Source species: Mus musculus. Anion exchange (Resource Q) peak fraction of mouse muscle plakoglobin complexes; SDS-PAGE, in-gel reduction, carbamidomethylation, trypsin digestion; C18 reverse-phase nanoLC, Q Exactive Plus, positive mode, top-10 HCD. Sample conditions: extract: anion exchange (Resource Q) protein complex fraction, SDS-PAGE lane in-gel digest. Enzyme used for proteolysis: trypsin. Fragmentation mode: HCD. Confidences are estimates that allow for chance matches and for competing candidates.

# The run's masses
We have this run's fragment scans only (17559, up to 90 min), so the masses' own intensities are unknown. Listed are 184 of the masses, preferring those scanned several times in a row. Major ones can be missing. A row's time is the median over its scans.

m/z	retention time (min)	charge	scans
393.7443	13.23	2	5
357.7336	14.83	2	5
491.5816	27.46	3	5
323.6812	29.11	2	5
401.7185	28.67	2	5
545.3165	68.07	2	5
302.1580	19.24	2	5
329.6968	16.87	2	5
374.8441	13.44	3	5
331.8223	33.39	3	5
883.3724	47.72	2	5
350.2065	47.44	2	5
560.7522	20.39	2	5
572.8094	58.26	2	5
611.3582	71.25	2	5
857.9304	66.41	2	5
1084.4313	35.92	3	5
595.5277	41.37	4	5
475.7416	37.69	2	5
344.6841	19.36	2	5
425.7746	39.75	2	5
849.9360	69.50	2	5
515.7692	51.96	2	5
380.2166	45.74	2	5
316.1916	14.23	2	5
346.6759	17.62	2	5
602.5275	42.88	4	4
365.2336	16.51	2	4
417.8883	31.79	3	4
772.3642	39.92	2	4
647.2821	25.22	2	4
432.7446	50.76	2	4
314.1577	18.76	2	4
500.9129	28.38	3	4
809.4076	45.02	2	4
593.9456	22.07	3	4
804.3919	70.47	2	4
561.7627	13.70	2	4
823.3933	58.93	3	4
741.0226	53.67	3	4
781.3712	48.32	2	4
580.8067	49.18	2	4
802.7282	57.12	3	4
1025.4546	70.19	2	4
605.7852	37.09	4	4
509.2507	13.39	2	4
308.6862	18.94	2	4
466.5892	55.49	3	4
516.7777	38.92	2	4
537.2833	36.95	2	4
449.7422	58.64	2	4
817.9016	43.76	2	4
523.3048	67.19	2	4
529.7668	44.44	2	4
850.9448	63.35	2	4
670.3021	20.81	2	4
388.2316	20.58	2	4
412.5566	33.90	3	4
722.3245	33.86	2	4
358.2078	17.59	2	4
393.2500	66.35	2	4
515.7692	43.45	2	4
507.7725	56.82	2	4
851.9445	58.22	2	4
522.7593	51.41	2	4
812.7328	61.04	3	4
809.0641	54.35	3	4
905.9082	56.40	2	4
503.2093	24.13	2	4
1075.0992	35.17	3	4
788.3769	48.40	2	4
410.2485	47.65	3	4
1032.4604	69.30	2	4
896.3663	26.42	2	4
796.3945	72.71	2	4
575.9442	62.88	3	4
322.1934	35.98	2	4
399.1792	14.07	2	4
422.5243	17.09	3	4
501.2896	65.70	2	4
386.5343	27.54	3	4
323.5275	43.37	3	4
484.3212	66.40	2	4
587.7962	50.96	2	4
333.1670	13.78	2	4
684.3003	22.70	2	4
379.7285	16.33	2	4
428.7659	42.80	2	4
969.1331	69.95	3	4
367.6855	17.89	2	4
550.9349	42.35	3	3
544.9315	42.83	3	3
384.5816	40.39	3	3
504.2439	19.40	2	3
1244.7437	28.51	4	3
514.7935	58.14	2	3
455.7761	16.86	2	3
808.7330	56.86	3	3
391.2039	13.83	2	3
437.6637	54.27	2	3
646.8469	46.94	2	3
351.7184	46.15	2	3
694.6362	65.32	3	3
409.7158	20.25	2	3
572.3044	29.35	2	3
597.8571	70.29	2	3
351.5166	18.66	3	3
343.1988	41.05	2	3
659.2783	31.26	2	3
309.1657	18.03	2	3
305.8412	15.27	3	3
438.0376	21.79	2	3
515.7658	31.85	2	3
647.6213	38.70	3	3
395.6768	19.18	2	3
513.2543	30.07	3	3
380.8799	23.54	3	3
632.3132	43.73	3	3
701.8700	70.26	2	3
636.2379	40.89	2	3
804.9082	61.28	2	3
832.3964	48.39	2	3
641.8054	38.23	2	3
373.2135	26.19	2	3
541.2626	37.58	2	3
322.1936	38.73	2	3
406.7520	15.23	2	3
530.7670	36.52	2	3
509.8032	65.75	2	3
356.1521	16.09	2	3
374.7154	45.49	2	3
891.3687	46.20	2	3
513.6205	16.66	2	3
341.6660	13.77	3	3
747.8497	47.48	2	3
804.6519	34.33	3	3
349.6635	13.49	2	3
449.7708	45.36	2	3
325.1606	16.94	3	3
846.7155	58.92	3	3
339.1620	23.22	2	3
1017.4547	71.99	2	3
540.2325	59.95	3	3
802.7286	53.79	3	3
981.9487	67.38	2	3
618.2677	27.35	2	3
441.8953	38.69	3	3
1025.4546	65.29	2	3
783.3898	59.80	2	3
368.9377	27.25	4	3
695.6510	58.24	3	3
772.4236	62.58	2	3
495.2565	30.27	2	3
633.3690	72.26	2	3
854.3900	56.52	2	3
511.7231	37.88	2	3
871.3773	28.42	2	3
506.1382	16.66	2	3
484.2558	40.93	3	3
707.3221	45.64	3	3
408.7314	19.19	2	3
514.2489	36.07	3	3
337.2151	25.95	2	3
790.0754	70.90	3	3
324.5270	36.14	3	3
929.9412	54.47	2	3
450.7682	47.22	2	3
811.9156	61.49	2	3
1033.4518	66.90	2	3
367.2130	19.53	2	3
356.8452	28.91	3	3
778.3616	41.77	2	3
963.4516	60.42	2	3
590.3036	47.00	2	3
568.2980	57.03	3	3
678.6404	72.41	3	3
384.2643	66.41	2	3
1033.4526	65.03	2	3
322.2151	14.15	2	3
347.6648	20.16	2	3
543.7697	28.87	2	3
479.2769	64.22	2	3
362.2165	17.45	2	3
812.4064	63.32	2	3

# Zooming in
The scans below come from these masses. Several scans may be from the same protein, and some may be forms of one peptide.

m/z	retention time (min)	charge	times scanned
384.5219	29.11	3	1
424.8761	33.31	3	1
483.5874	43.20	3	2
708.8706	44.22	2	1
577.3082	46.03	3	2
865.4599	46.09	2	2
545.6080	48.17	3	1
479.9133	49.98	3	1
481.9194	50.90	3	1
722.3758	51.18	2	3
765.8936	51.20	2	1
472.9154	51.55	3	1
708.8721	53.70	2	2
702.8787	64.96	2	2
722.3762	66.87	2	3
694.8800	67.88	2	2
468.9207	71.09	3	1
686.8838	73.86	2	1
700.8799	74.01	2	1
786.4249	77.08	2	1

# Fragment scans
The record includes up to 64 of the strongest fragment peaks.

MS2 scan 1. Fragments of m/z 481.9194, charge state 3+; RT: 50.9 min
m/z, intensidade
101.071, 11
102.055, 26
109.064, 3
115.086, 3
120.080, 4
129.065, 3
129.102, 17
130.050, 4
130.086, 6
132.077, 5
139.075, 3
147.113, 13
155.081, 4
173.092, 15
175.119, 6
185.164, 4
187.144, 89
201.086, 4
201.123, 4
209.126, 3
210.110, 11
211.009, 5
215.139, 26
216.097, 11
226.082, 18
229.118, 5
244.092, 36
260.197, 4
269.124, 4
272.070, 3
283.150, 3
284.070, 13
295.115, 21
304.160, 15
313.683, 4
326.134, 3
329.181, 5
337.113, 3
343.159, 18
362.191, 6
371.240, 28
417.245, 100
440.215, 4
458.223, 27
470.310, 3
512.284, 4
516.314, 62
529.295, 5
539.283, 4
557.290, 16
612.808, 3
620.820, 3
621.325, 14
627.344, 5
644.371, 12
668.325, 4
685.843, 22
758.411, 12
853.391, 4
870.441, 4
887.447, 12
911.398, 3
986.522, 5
Assignments: y1 (175.119) | y2 (304.160) | y3 (417.245) | y3^2 (209.126) | y4 (516.314) | y5 (644.371) | y6 (758.411) | y7 (887.447) | y8 (986.522) | b2 (215.139) | b3 (329.181) | b4 (458.223) | b5 (557.290) | y5-NH3 (627.344) | y5-H2O^2 (313.683) | b4-H2O (440.215) | b5-H2O (539.283) | b6-H2O (668.325) | b8-NH3 (911.398) | a2 (187.144) | a5 (529.295) | int EV-CO (201.123) | int NE-CO (216.097) | int NE-H2O (226.082) | int EV (229.118) | int NE (244.092) | int NEV (343.159) | immonium Q (101.071) | immonium E (102.055)
Match: TINEVENQVLT[Formyl]R
P(correct): 90%

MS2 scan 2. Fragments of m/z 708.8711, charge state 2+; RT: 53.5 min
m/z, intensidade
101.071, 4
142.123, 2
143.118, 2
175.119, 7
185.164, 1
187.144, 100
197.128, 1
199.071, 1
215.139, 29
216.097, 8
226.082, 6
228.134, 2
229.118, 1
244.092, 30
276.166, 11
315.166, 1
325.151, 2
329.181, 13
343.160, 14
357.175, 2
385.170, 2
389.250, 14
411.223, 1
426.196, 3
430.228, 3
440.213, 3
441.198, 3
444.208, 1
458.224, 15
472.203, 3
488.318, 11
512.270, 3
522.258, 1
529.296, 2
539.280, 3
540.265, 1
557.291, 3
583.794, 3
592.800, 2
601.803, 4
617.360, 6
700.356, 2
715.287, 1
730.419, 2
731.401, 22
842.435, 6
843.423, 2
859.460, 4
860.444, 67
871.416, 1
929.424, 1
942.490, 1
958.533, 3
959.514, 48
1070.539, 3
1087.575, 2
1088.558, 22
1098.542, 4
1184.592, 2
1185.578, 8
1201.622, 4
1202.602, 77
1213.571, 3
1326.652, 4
Relative to scan 1, this peptide measures about 27.01 Da lighter. Recurring here: that scan's b2, b3, b4, b5 and y1. Moved by the same mass: that scan's y5 to 617.360, y6 to 731.401, y7 to 860.444, y8 to 959.514.
Assignments: y1 (175.119) | y2 (276.166) | y3 (389.250) | y4 (488.318) | y5 (617.360) | y6 (731.401) | y7 (860.444) | y8 (959.514) | y9 (1088.558) | y10 (1202.602) | y10^2 (601.803) | b2 (215.139) | b3 (329.181) | b4 (458.224) | b5 (557.291) | b8 (929.424) | y7-H2O (842.435) | y7-NH3 (843.423) | y8-NH3 (942.490) | y9-H2O (1070.539) | y10-H2O (1184.592) | y10-NH3 (1185.578) | y10-H2O^2 (592.800) | b2-H2O (197.128) | b4-H2O (440.213) | b4-NH3 (441.198) | b5-H2O (539.280) | b5-NH3 (540.265) | a2 (187.144) | a4 (430.228) | a5 (529.296) | p-NH3^2 (700.356) | int NE-CO (216.097) | int NE-H2O (226.082) | int IN (228.134) | int EV (229.118) | int NE (244.092) | int NEV-H2O (325.151) | int NEV (343.160) | int INE (357.175) | int NEVE (472.203)
Match: TINEVENQ[Deamidated]VLTR
P(correct): 98%

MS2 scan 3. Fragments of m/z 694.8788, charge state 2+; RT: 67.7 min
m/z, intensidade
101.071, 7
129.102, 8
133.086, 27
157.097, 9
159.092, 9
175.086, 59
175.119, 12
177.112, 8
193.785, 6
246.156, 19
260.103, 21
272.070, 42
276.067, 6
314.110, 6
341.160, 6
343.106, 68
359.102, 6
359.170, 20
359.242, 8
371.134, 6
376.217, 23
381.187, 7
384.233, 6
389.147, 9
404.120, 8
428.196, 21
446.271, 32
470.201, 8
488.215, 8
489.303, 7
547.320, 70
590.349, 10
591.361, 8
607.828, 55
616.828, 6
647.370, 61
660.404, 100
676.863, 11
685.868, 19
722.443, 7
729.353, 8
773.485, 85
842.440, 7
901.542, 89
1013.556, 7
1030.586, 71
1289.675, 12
Assignments: y1 (175.119) | y2 (246.156) | y3 (359.242) | y4 (446.271) | y5 (547.320) | y6 (660.404) | y7 (773.485) | y8 (901.542) | y9 (1030.586) | y10^2 (616.828) | y11 (1289.675) | b2 (157.097) | b3 (359.170) | b4 (488.215) | b6 (729.353) | b7 (842.440) | y9-NH3 (1013.556) | y10-H2O^2 (607.828) | b3-H2O (341.160) | b4-H2O (470.201) | a2 (129.102) | p-H2O^2 (685.868) | int GW[Oxidation] (260.103) | int GW[Oxidation]E-H2O (371.134) | int GW[Oxidation]E (389.147) | immonium Q (101.071) | immonium W (159.092)
Match: VGW[Oxidation]EQLLTSIAR
P(correct): 90%

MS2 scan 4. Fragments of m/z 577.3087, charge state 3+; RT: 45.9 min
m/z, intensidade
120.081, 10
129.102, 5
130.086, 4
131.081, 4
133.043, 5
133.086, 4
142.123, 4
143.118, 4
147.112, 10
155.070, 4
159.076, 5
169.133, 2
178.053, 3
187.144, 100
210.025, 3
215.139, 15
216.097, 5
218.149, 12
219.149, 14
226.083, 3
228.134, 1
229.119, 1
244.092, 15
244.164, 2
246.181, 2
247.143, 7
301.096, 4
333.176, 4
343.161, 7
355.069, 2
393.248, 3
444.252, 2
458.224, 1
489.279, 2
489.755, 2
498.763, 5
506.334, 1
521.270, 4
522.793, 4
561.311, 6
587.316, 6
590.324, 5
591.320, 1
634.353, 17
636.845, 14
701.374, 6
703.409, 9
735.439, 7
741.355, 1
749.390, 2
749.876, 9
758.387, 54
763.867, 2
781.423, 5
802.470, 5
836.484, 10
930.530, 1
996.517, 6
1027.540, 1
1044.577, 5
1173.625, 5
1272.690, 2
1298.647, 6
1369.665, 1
Relative to scan 1, this peptide measures about 286.17 Da heavier. The peaks in common include that scan's b2 and b4. Moved by the same mass: scan 1's y2 to 590.324 (y5 here), y3 to 703.409 (y6 here), y4 to 802.470 (y7 here), y5 to 930.530 (y8 here), y6 to 1044.577 (y9 here).
Assignments: y1 (147.112) | y2 (218.149) | y3 (333.176) | y4 (489.279) | y5 (590.324) | y6 (703.409) | y7 (802.470) | y8 (930.530) | y9 (1044.577) | y9^2 (522.793) | y10 (1173.625) | y10^2 (587.316) | y11 (1272.690) | y11^2 (636.845) | y12^2 (701.374) | y13^2 (758.387) | b2 (215.139) | b4 (458.224) | y1-H2O (129.102) | y1-NH3 (130.086) | y9-NH3 (1027.540) | y13-H2O^2 (749.390) | y13-NH3^2 (749.876) | a2 (187.144) | int NE-CO (216.097) | int NE-H2O (226.083) | int IN (228.134) | int EV (229.119) | int NE (244.092) | int NEV (343.161)
Match: TINEVENQVLTRDAK
P(correct): 99%

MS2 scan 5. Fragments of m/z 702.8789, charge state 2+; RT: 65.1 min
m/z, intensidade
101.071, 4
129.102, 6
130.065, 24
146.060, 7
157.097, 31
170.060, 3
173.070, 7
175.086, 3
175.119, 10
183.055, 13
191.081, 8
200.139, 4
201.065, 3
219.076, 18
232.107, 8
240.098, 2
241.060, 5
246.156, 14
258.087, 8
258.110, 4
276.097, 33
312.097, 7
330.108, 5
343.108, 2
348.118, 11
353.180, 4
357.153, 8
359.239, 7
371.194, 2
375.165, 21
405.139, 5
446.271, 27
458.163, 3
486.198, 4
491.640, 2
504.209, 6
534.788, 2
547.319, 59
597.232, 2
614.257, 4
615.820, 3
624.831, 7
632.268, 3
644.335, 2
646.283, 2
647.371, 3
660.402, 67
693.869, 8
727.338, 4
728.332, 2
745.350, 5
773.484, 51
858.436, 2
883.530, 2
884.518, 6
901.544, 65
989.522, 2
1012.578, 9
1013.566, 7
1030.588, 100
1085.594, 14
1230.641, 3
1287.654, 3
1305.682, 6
Compared with scan 3, the neutral mass is about 16.00 Da heavier. Shared peaks include scan 3's y2, y3, y4, y5, y6, y7, y8 and y9. Shifted by that mass, divided by the ion's charge: that scan's b3 to 375.165, b4 to 504.209, b6 to 745.350, b7 to 858.436, y10^2 to 624.831.
Assignments: y1 (175.119) | y2 (246.156) | y3 (359.239) | y4 (446.271) | y5 (547.319) | y6 (660.402) | y7 (773.484) | y8 (901.544) | y9 (1030.588) | y10^2 (624.831) | y11 (1305.682) | b2 (157.097) | b3 (375.165) | b4 (504.209) | b5 (632.268) | b6 (745.350) | b7 (858.436) | b11 (1230.641) | y8-H2O (883.530) | y8-NH3 (884.518) | y9-H2O (1012.578) | y9-NH3 (1013.566) | y10-H2O^2 (615.820) | y11-H2O^2 (644.335) | b3-H2O (357.153) | b4-H2O (486.198) | b5-H2O (614.257) | b6-H2O (727.338) | a2 (129.102) | p-H2O^2 (693.869) | int EQ-H2O (240.098) | int EQ (258.110) | int GW[Dioxidation] (276.097) | int W[Dioxidation]E-H2O (330.108) | int W[Dioxidation]E (348.118) | int EQL-H2O (353.180) | int EQL (371.194) | int GW[Dioxidation]E (405.139) | immonium Q (101.071)
Match: VGW[Dioxidation]EQLLTSIAR
P(correct): 90%

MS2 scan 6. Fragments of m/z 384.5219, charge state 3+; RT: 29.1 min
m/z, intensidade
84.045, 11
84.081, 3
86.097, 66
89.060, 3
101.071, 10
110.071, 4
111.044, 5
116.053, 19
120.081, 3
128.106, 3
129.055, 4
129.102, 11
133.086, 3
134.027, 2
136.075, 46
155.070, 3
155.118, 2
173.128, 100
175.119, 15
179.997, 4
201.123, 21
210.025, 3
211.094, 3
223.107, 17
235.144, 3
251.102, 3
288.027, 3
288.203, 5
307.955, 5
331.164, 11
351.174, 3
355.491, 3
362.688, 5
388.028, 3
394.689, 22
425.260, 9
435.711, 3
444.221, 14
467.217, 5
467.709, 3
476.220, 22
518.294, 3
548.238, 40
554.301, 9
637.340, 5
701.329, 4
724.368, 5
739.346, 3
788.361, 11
Assignments: y1 (175.119) | y2 (288.203) | y3 (425.260) | y4 (554.301) | y5 (701.329) | y5^2 (351.174) | y6 (788.361) | y6^2 (394.689) | y7^2 (476.220) | b2 (201.123) | y5-CH4SO (637.340) | y6-CH4SO (724.368) | y6-CH4SO^2 (362.688) | y7-CH4SO^2 (444.221) | y7-H2O^2 (467.217) | y7-NH3^2 (467.709) | a2 (173.128) | int YS-CO (223.107) | int YS (251.102) | immonium E-H2O (84.045) | immonium L/I (86.097) | immonium H (110.071) | immonium Y (136.075)
Match: TVYSM[Oxidation]EHIR
P(correct): 99%

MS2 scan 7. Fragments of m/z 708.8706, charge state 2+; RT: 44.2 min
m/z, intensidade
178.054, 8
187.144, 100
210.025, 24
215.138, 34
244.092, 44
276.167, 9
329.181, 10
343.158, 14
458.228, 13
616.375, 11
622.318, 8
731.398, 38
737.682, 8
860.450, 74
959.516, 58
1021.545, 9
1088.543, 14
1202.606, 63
Same precursor as scan 2, but 9 min earlier. A modification may sit on another residue here, which would move the fragments between the two sites. Shared peaks include that scan's b3, b4, y2, y6, y7, y8, y9 and y10.
Assignments: y2 (276.167) | y5 (616.375) | y6 (731.398) | y7 (860.450) | y8 (959.516) | y9 (1088.543) | y10 (1202.606) | b2 (215.138) | b3 (329.181) | b4 (458.228) | a2 (187.144) | int NE (244.092) | int NEV (343.158)
Match: TINEVEN[Deamidated]QVLTR
P(correct): 95%
Also possible: TINEVENQ[Deamidated]VLTR (5%)
The fragments leave the site open.

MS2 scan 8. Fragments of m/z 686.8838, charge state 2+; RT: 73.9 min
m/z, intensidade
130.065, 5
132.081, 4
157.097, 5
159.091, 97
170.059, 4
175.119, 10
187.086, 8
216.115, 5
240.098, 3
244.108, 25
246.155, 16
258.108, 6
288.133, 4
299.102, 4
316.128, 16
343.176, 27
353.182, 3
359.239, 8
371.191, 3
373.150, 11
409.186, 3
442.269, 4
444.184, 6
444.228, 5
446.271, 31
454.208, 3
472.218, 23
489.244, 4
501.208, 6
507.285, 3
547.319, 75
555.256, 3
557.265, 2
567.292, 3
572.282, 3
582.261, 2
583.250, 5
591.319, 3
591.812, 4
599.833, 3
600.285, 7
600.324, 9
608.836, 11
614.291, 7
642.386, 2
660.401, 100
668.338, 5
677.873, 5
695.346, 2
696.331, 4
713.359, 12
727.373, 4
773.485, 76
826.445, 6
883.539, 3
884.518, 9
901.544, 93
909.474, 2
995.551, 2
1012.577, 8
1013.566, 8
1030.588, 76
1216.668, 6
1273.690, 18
Compared with scan 3, the neutral mass is about 15.99 Da lighter. The peaks in common include that scan's y2, y3, y4, y5, y6, y7, y8 and y9. Moved by the same mass, divided by the ion's charge: scan 3's b3 to 343.176, b4 to 472.218, b6 to 713.359, b7 to 826.445, y10^2 to 608.836.
Assignments: y1 (175.119) | y2 (246.155) | y3 (359.239) | y4 (446.271) | y5 (547.319) | y6 (660.401) | y7 (773.485) | y8 (901.544) | y9 (1030.588) | y10 (1216.668) | y10^2 (608.836) | y11 (1273.690) | b2 (157.097) | b3 (343.176) | b4 (472.218) | b6 (713.359) | b7 (826.445) | y6-H2O (642.386) | y8-H2O (883.539) | y8-NH3 (884.518) | y8-H2O^2 (442.269) | y9-H2O (1012.577) | y9-NH3 (1013.566) | y9-NH3^2 (507.285) | y10-H2O^2 (599.833) | y10-NH3^2 (600.324) | b4-H2O (454.208) | b5-H2O (582.261) | b5-NH3 (583.250) | b6-H2O (695.346) | b6-NH3 (696.331) | b8-H2O (909.474) | p-H2O^2 (677.873) | int GW-CO (216.115) | int EQ-H2O (240.098) | int GW (244.108) | int EQ (258.108) | int WE-CO (288.133) | int WE (316.128) | int EQL-H2O (353.182) | int EQL (371.191) | int GWE (373.150) | int WEQ (444.184) | int GWEQ (501.208) | immonium W (159.091)
Match: VGWEQLLTSIAR
P(correct): 99%

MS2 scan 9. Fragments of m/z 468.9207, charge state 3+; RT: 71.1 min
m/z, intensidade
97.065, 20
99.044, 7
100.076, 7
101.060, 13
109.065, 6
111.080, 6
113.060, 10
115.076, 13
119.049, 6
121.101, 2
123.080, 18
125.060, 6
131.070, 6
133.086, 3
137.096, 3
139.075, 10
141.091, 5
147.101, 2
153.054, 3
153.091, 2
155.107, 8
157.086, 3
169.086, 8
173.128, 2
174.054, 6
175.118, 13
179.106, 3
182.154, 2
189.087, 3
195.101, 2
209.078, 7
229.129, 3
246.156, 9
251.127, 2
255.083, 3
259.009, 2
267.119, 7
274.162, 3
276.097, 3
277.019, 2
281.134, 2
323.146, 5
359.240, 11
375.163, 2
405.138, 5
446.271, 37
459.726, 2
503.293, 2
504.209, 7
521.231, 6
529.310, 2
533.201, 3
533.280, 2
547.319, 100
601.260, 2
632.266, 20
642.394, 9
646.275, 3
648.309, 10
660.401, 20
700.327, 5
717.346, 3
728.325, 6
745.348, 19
The same neutral mass as scan 5, in a different charge state, but 6 min later. The peaks in common include scan 5's b5, b6, y1, y2, y3, y4, y5 and y6.
Assignments: y1 (175.118) | y2 (246.156) | y3 (359.240) | y4 (446.271) | y5 (547.319) | y5^2 (274.162) | y6 (660.401) | b3 (375.163) | b4 (504.209) | b5 (632.266) | b6 (745.348) | y2-NH3 (229.129) | y5-H2O (529.310) | y6-H2O (642.394) | b6-NH3 (728.325) | int TS (189.087) | int GW[Dioxidation] (276.097) | int GW[Dioxidation]E (405.138) | int GW[Dioxidation]EQ (533.201)
Match: VGW[Dioxidation]EQLLTSIAR
P(correct): 70%

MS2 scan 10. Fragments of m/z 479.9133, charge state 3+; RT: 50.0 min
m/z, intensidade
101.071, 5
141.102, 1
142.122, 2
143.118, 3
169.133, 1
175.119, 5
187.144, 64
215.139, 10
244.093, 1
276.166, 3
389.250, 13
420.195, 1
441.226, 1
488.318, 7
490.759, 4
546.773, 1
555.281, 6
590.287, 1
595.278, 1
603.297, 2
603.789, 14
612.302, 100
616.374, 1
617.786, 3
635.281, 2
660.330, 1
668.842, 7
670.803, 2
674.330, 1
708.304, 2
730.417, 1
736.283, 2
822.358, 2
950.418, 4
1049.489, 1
Compared with scan 2, the neutral mass is about 20.99 Da heavier. Shared peaks include scan 2's b2, y1, y2, y3 and y4. Shifted by that mass, divided by the ion's charge: scan 2's b8 to 950.418, y10^2 to 612.302.
Assignments: y1 (175.119) | y2 (276.166) | y3 (389.250) | y4 (488.318) | y5 (616.374) | y6 (730.417) | y7^2 (441.226) | y8^2 (490.759) | y9^2 (555.281) | y10^2 (612.302) | y11^2 (668.842) | b2 (215.139) | b7 (822.358) | b8 (950.418) | b9 (1049.489) | y9-NH3^2 (546.773) | y10-H2O^2 (603.297) | y10-NH3^2 (603.789) | y11-NH3^2 (660.330) | a2 (187.144) | int NE (244.093) | immonium Q (101.071)
Match: TINEVENQVLTR + a sodium ion in place of a proton (+21.982 Da) (site open)
P(correct): 90%

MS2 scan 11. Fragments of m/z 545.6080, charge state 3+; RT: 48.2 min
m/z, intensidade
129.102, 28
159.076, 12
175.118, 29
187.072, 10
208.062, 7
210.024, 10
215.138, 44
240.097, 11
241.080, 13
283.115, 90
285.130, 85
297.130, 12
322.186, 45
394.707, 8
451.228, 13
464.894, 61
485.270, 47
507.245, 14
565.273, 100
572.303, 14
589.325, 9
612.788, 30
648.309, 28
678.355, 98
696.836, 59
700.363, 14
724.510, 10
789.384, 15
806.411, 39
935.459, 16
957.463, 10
Assignments: y1 (175.118) | y2 (322.186) | y3 (451.228) | y4 (565.273) | y5 (678.355) | y6 (806.411) | y7 (935.459) | b2 (187.072) | b5 (485.270) | b6 (572.303) | b7 (700.363) | b9 (957.463) | y6-NH3 (789.384) | y6-H2O^2 (394.707) | b12-H2O^2 (648.309) | a2 (159.076)
Match: DAKGLSQEQLNEFR
P(correct): 99%

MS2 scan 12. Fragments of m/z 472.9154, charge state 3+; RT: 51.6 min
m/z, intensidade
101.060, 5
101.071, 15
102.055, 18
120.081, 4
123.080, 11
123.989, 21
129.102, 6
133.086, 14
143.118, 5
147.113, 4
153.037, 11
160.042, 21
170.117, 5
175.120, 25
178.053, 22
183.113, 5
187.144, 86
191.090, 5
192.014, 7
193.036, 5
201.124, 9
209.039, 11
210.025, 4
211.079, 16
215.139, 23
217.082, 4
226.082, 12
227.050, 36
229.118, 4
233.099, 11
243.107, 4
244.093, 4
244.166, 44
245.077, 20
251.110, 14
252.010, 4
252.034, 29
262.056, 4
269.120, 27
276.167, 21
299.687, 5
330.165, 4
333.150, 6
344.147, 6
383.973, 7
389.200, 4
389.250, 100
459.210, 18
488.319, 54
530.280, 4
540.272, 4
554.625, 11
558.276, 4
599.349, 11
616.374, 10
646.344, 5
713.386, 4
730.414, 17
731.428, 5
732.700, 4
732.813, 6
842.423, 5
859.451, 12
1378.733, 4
The same neutral mass as scan 7, in a different charge state, but 7 min later. A modification may sit on another residue here, which would move the fragments between the two sites. The peaks in common include scan 7's b2, y2 and y5.
Assignments: y1 (175.120) | y2 (276.167) | y3 (389.250) | y4 (488.319) | y5 (616.374) | y6 (730.414) | y7 (859.451) | b2 (215.139) | b3 (330.165) | b4 (459.210) | b5 (558.276) | y5-NH3 (599.349) | y5-H2O^2 (299.687) | y6-NH3 (713.386) | y7-NH3 (842.423) | b5-H2O (540.272) | a2 (187.144) | a5 (530.280) | int IN[Deamidated]-CO (201.124) | int N[Deamidated]E-CO (217.082) | int EN-H2O (226.082) | int IN[Deamidated] (229.118) | int NQ (243.107) | int EN (244.093) | int N[Deamidated]E (245.077) | int N[Deamidated]EV (344.147) | immonium Q (101.071) | immonium E (102.055)
Match: TIN[Deamidated]EVENQVLTR
P(correct): 99%

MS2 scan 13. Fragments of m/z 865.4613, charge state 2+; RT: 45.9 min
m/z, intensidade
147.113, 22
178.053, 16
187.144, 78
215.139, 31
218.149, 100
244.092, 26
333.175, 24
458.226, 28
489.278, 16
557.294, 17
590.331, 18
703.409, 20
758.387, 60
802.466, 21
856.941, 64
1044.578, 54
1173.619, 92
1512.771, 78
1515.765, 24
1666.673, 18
The same neutral mass as scan 4, in a different charge state and at about the same time. Recurring here: that scan's y3, y4, y5, y6, y7, y9, y10 and y13^2.
Assignments: y1 (147.113) | y2 (218.149) | y3 (333.175) | y4 (489.278) | y5 (590.331) | y6 (703.409) | y7 (802.466) | y9 (1044.578) | y10 (1173.619) | y13 (1515.765) | y13^2 (758.387) | b2 (215.139) | b4 (458.226) | b5 (557.294) | b13 (1512.771) | a2 (187.144) | p-NH3^2 (856.941) | int NE (244.092)
Match: TINEVENQVLTRDAK
P(correct): 99%

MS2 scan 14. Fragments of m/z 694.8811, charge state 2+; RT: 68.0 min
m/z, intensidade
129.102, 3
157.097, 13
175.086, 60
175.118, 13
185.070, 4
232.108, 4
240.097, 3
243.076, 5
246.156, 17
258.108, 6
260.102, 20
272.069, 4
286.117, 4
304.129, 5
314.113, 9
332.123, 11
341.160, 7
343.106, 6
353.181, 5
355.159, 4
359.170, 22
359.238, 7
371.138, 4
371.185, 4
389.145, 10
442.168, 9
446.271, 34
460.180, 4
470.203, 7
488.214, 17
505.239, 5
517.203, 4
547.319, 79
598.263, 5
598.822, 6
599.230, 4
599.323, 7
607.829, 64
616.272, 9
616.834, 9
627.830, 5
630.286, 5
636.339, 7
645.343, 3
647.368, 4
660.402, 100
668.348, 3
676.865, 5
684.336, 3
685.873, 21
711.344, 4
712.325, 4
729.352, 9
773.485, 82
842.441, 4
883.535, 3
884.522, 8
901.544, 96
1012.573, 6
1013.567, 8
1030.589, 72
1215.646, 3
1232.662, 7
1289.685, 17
The same precursor as scan 3 and at about the same time. Shared peaks include scan 3's y4, y5, y6, y7, y8, y9, y10^2 and y11.
Assignments: y1 (175.118) | y2 (246.156) | y3 (359.238) | y4 (446.271) | y5 (547.319) | y6 (660.402) | y7 (773.485) | y8 (901.544) | y9 (1030.589) | y10 (1232.662) | y10^2 (616.834) | y11 (1289.685) | y11^2 (645.343) | b2 (157.097) | b3 (359.170) | b4 (488.214) | b5 (616.272) | b6 (729.352) | b7 (842.441) | y8-H2O (883.535) | y8-NH3 (884.522) | y9-H2O (1012.573) | y9-NH3 (1013.567) | y10-H2O^2 (607.829) | y11-H2O^2 (636.339) | b3-H2O (341.160) | b4-H2O (470.203) | b5-H2O (598.263) | b6-H2O (711.344) | b6-NH3 (712.325) | a2 (129.102) | p-H2O^2 (685.873) | int GW[Oxidation]-CO (232.108) | int EQ-H2O (240.097) | int EQ (258.108) | int GW[Oxidation] (260.102) | int W[Oxidation]E-CO (304.129) | int W[Oxidation]E-H2O (314.113) | int W[Oxidation]E (332.123) | int GW[Oxidation]E (389.145) | int W[Oxidation]EQ-H2O (442.168) | int W[Oxidation]EQ (460.180) | int GW[Oxidation]EQ (517.203)
Match: VGW[Oxidation]EQLLTSIAR
P(correct): 90%

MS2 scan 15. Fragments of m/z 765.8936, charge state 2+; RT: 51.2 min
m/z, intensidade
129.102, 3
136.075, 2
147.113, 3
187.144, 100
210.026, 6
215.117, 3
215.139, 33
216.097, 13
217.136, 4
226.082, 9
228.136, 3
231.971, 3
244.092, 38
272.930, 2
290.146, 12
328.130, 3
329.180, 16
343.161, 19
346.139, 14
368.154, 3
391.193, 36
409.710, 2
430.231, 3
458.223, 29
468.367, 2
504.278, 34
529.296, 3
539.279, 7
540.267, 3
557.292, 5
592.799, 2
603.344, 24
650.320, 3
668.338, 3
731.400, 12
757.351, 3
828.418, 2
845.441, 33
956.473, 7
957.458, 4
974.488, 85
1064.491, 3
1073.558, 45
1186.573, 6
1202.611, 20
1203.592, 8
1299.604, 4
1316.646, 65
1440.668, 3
Compared with scan 4, this peptide measures about 199.13 Da lighter. The peaks in common include scan 4's b2 and b4. Shifted by that mass: that scan's y4 to 290.146 (y2 here), y5 to 391.193 (y3 here), y6 to 504.278 (y4 here), y7 to 603.344 (y5 here), y8 to 731.400 (y6 here).
Assignments: y2 (290.146) | y3 (391.193) | y4 (504.278) | y5 (603.344) | y6 (731.400) | y7 (845.441) | y8 (974.488) | y9 (1073.558) | y10 (1202.611) | y11 (1316.646) | b2 (215.139) | b3 (329.180) | b4 (458.223) | b5 (557.292) | y7-NH3 (828.418) | y8-H2O (956.473) | y8-NH3 (957.458) | y10-H2O^2 (592.799) | y11-NH3 (1299.604) | b5-H2O (539.279) | b5-NH3 (540.267) | a2 (187.144) | a4 (430.231) | a5 (529.296) | int NE-CO (216.097) | int NE-H2O (226.082) | int IN (228.136) | int NE (244.092) | int NEV (343.161)
Match: TINEVENQVLTRD
P(correct): 99%

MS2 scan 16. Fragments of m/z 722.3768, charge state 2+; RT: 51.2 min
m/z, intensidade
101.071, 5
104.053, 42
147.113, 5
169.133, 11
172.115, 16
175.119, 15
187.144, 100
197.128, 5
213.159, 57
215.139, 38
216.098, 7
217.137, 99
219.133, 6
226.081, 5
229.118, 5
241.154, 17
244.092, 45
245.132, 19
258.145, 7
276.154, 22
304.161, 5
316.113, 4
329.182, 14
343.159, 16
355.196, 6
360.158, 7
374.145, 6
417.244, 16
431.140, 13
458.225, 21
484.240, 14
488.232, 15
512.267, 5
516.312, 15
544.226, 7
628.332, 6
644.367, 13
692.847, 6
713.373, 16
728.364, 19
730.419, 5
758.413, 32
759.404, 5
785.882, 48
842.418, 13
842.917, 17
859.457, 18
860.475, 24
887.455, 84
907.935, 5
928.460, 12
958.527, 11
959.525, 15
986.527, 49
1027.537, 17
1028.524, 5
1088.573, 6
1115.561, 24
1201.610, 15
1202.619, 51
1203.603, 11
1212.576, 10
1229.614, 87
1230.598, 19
Same neutral mass as scan 1, in a different charge state and at about the same time. Shared peaks include scan 1's y1, y2, y3, y4, y5, y6, y7 and y8.
Assignments: y1 (175.119) | y2 (304.161) | y3 (417.244) | y4 (516.312) | y5 (644.367) | y6 (758.413) | y7 (887.455) | y8 (986.527) | y9 (1115.561) | y10 (1229.614) | b2 (215.139) | b3 (329.182) | b4 (458.225) | y10-NH3 (1212.576) | b2-H2O (197.128) | a2 (187.144) | p-H2O^2 (713.373) | int VL (213.159) | int NE-CO (216.098) | int NE-H2O (226.081) | int EV (229.118) | int NE (244.092) | int NEV (343.159) | immonium Q (101.071)
Match: TINEVENQVLT[Formyl]R
P(correct): 90%

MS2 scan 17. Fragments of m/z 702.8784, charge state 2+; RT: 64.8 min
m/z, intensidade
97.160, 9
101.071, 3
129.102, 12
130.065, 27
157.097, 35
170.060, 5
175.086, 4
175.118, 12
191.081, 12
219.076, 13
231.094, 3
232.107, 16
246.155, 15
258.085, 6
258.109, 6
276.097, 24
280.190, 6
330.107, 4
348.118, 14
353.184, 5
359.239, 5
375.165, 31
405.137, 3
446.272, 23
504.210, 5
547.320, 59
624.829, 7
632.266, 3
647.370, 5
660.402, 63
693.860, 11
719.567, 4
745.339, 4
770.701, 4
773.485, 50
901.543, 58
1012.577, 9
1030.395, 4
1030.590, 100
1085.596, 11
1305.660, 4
The same precursor as scan 5 and at about the same time. Recurring here: that scan's y3, y4, y5, y6, y7, y8, y9 and y10^2.
Assignments: y1 (175.118) | y2 (246.155) | y3 (359.239) | y4 (446.272) | y5 (547.320) | y6 (660.402) | y7 (773.485) | y8 (901.543) | y9 (1030.590) | y10^2 (624.829) | b2 (157.097) | b3 (375.165) | b4 (504.210) | b5 (632.266) | y9-H2O (1012.577) | a2 (129.102) | int EQ (258.109) | int GW[Dioxidation] (276.097) | int W[Dioxidation]E-H2O (330.107) | int W[Dioxidation]E (348.118) | int GW[Dioxidation]E (405.137) | immonium Q (101.071)
Match: VGW[Dioxidation]EQLLTSIAR
P(correct): 90%

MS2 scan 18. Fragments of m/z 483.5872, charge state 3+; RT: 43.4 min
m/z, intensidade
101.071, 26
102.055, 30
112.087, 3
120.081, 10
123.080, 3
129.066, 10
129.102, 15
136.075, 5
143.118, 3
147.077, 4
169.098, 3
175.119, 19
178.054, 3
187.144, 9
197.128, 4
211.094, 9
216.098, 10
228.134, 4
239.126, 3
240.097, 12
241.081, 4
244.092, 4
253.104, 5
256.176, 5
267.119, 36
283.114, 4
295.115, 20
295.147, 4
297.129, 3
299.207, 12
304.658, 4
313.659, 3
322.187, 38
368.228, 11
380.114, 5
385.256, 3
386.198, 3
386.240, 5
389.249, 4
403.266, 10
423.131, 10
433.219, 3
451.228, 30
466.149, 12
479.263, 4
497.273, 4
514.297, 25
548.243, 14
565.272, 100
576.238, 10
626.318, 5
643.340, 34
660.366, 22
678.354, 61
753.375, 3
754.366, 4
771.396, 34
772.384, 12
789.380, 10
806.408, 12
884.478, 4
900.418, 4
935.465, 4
Relative to scan 11, this peptide measures about 186.06 Da lighter. The peaks in common include that scan's y1, y2, y3, y4, y5, y6 and y7. Shifted by that mass: scan 11's b5 to 299.207 (b3 here), b6 to 386.240 (b4 here), b7 to 514.297 (b5 here), b9 to 771.396 (b7 here).
Assignments: y1 (175.119) | y2 (322.187) | y3 (451.228) | y4 (565.272) | y5 (678.354) | y6 (806.408) | y7 (935.465) | b3 (299.207) | b4 (386.240) | b5 (514.297) | b6 (643.340) | b7 (771.396) | b7^2 (386.198) | b8 (884.478) | y3-H2O (433.219) | y4-NH3 (548.243) | y6-NH3 (789.380) | b2-NH3 (169.098) | b4-H2O (368.228) | b5-NH3 (497.273) | b6-NH3 (626.318) | b6-NH3^2 (313.659) | b7-NH3 (754.366) | int SQ (216.098) | int LN (228.134) | int NE (244.092) | immonium Q (101.071) | immonium E (102.055) | immonium R-NH3 (112.087) | immonium F (120.081)
Match: KGLSQEQLNEFR
P(correct): 99%

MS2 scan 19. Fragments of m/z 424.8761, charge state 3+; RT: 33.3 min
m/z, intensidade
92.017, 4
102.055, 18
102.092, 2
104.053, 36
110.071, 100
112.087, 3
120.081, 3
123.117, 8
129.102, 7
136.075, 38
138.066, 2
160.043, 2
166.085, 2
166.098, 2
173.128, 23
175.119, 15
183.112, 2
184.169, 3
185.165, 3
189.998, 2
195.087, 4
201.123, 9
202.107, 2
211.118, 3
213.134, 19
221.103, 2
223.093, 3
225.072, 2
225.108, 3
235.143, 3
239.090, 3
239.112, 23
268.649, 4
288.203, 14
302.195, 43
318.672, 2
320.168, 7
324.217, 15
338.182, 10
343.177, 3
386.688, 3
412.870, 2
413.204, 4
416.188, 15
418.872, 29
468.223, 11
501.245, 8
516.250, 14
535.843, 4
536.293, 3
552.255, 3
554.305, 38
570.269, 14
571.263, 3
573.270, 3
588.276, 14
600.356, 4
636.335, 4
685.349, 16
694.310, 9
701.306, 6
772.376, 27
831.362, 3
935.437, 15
Relative to scan 6, the neutral mass is about 121.06 Da heavier. The peaks in common include scan 6's y1, y2 and y4.
Assignments: y1 (175.119) | y2 (288.203) | y3^2 (213.134) | y4 (554.305) | y5 (685.349) | y5^2 (343.177) | y6 (772.376) | y6^2 (386.688) | y7 (935.437) | y7^2 (468.223) | b2 (239.112) | b3 (338.182) | b4 (501.245) | b5 (588.276) | y4-H2O (536.293) | y4-H2O^2 (268.649) | b2-H2O (221.103) | b3-H2O (320.168) | b5-H2O (570.269) | b6-H2O (701.306) | a2 (211.118) | p-H2O^3 (418.872) | int TV-CO (173.128) | int TV-H2O (183.112) | int TV (201.123) | immonium E (102.055) | immonium M (104.053) | immonium H (110.071) | immonium R-NH3 (112.087) | immonium Y (136.075)
Match: HTVYSMEHIR
P(correct): 99%

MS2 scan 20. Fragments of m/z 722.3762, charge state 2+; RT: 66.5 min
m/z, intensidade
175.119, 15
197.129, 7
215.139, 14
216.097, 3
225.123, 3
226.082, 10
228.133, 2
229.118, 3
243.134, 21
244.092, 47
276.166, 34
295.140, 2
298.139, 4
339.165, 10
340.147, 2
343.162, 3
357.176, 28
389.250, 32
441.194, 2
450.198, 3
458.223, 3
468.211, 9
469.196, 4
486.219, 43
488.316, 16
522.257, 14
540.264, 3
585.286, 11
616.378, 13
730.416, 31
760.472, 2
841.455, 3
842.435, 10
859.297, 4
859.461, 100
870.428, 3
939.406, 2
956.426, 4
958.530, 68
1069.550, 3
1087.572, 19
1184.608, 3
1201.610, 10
Assignments: y1 (175.119) | y2 (276.166) | y3 (389.250) | y4 (488.316) | y5 (616.378) | y6 (730.416) | y7 (859.461) | y8 (958.530) | y9 (1087.572) | y10 (1201.610) | b2 (243.134) | b3 (357.176) | b4 (486.219) | b5 (585.286) | b8 (956.426) | y7-H2O (841.455) | y7-NH3 (842.435) | b2-H2O (225.123) | b3-H2O (339.165) | b3-NH3 (340.147) | b4-H2O (468.211) | b4-NH3 (469.196) | b8-NH3 (939.406) | a2 (215.139) | a4 (458.223) | int NE-CO (216.097) | int NE-H2O (226.082) | int IN (228.133) | int EV (229.118) | int NE (244.092) | int NEV (343.162)
Match: T[Formyl]INEVENQVLTR
P(correct): 45%
Also possible: [Formyl]-TINEVENQVLTR (40%)
The fragments leave the site open.

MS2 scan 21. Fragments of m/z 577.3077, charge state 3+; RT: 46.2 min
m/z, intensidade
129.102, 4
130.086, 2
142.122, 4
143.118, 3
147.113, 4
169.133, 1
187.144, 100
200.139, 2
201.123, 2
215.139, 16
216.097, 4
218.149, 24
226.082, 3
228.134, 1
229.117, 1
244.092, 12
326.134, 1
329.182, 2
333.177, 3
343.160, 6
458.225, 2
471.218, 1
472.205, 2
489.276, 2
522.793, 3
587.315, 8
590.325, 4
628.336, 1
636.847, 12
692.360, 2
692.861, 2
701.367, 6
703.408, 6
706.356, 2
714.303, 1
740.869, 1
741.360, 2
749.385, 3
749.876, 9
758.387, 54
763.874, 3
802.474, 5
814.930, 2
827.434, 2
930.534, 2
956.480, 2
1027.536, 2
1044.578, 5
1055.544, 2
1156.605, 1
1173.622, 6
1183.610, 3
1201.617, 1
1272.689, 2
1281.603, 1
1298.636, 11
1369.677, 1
Same precursor as scan 4 and at about the same time. Recurring here: scan 4's y9, y9^2, y10, y10^2, y11, y11^2, y12^2 and y13^2.
Assignments: y1 (147.113) | y2 (218.149) | y3 (333.177) | y4 (489.276) | y5 (590.325) | y6 (703.408) | y7 (802.474) | y8 (930.534) | y9 (1044.578) | y9^2 (522.793) | y10 (1173.622) | y10^2 (587.315) | y11 (1272.689) | y11^2 (636.847) | y12^2 (701.367) | y13^2 (758.387) | y14^2 (814.930) | b2 (215.139) | b3 (329.182) | b4 (458.225) | y1-H2O (129.102) | y1-NH3 (130.086) | y2-H2O (200.139) | y2-NH3 (201.123) | y11-NH3^2 (628.336) | y12-H2O^2 (692.360) | y12-NH3^2 (692.861) | y13-H2O^2 (749.385) | y13-NH3^2 (749.876) | a2 (187.144) | int NE-CO (216.097) | int NE-H2O (226.082) | int IN (228.134) | int EV (229.117) | int NE (244.092) | int NEV (343.160) | int VENQ (471.218) | int NEVE (472.205)
Match: TINEVENQVLTRDAK
P(correct): 99%

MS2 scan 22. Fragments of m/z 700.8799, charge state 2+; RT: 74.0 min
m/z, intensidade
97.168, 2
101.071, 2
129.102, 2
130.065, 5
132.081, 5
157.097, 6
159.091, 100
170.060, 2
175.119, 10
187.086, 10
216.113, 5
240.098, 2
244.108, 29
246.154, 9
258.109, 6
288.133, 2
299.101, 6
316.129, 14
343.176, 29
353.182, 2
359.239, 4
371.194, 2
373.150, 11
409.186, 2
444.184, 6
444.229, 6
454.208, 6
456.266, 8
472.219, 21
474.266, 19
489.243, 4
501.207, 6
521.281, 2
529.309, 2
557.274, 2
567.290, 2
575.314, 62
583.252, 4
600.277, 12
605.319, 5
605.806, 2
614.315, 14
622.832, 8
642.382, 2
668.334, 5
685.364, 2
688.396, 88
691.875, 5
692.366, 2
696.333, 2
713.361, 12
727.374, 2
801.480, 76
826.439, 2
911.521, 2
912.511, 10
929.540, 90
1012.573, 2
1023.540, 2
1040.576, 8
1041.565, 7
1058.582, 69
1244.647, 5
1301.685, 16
Relative to scan 8, this peptide measures about 27.99 Da heavier. Shared peaks include that scan's b2, b3, b4, b6, b7, y1, y2 and y3. Moved by the same mass: that scan's y4 to 474.266, y5 to 575.314, y6 to 688.396, y7 to 801.480, y8 to 929.540.
Assignments: y1 (175.119) | y2 (246.154) | y3 (359.239) | y4 (474.266) | y5 (575.314) | y6 (688.396) | y7 (801.480) | y8 (929.540) | y9 (1058.582) | y10 (1244.647) | y10^2 (622.832) | y11 (1301.685) | b2 (157.097) | b3 (343.176) | b4 (472.219) | b5 (600.277) | b6 (713.361) | b7 (826.439) | y8-H2O (911.521) | y8-NH3 (912.511) | y8-H2O^2 (456.266) | y9-H2O (1040.576) | y9-NH3 (1041.565) | y9-NH3^2 (521.281) | y10-NH3^2 (614.315) | b4-H2O (454.208) | b5-NH3 (583.252) | b6-NH3 (696.333) | a2 (129.102) | a6 (685.364) | p-H2O^2 (691.875) | p-NH3^2 (692.366) | int GW-CO (216.113) | int EQ-H2O (240.098) | int GW (244.108) | int EQ (258.109) | int WE-CO (288.133) | int WE (316.129) | int EQL-H2O (353.182) | int EQL (371.194) | int GWE (373.150) | int WEQ (444.184) | int GWEQ (501.207) | int WEQL (557.274) | immonium Q (101.071) | immonium W (159.091)
Match: VGWEQLLTS[Formyl]IAR
P(correct): 90%

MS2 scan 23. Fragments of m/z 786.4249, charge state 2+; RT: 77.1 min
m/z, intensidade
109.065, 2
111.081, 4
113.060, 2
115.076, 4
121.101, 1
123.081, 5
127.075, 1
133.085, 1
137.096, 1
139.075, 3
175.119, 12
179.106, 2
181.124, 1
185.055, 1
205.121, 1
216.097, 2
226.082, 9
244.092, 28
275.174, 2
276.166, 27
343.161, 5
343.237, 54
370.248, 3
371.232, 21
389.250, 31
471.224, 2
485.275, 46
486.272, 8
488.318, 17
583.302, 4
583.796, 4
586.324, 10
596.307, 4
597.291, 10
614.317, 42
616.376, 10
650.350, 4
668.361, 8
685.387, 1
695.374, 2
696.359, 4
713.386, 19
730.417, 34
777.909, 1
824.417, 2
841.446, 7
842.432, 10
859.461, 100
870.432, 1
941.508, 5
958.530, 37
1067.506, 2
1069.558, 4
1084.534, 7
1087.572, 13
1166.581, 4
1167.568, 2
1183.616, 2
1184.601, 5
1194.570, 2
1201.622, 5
Compared with scan 10, the neutral mass is about 134.12 Da heavier. Shared peaks include that scan's y1, y2, y3, y4, y5 and y6. Moved by the same mass: scan 10's b8 to 1084.534 (b9 here).
Assignments: y1 (175.119) | y2 (276.166) | y3 (389.250) | y4 (488.318) | y5 (616.376) | y6 (730.417) | y7 (859.461) | y8 (958.530) | y9 (1087.572) | y10 (1201.622) | b6 (713.386) | b7 (842.432) | b9 (1084.534) | y7-H2O (841.446) | y8-NH3 (941.508) | y9-H2O (1069.558) | b6-NH3 (696.359) | b7-H2O (824.417) | b9-NH3 (1067.506) | b10-NH3 (1166.581) | b10-H2O^2 (583.302) | b10-NH3^2 (583.796) | p-NH3^2 (777.909) | int NE-CO (216.097) | int NE-H2O (226.082) | int NE (244.092) | int NEV (343.161)
Match: RTINEVENQVLTR
P(correct): 99%

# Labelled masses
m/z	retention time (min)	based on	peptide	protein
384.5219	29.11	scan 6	TVYSM[Oxidation]EHIR	Actn3
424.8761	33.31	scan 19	HTVYSMEHIR	Actn3
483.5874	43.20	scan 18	KGLSQEQLNEFR	Actn3
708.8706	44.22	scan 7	TINEVEN[Deamidated]QVLTR (site uncertain)	Actn3
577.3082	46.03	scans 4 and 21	TINEVENQVLTRDAK	Actn3
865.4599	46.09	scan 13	TINEVENQVLTRDAK	Actn3
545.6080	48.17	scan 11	DAKGLSQEQLNEFR	Actn3
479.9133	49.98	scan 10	TINEVENQVLTR with a sodium ion in place of a proton (+21.982 Da) (unlocalised)	Actn3
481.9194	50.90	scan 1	TINEVENQVLT[Formyl]R	Actn3
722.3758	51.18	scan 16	TINEVENQVLT[Formyl]R	Actn3
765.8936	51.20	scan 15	TINEVENQVLTRD	Actn3
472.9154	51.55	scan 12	TIN[Deamidated]EVENQVLTR	Actn3
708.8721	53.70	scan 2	TINEVENQ[Deamidated]VLTR	Actn3
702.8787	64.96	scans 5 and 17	VGW[Dioxidation]EQLLTSIAR	Actn3
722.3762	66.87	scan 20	T[Formyl]INEVENQVLTR (site uncertain)	Actn3
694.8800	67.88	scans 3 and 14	VGW[Oxidation]EQLLTSIAR	Actn3
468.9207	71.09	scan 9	VGW[Dioxidation]EQLLTSIAR (uncertain)	Actn3, if the peptide is right
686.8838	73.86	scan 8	VGWEQLLTSIAR	Actn3
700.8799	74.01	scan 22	VGWEQLLTS[Formyl]IAR	Actn3
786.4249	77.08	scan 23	RTINEVENQVLTR	Actn3

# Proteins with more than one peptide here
- Scans 1, 2, 3, 4, 5, 6, 7, 8, 10, 11, 12, 13, 14, 15, 16, 17, 18, 19, 20, 21, 22 and 23: 9 peptides of Alpha-actinin-3 (Actn3, O88990). These scans cover residues 718-765 of its 900 residues. Scan 9 may belong here too.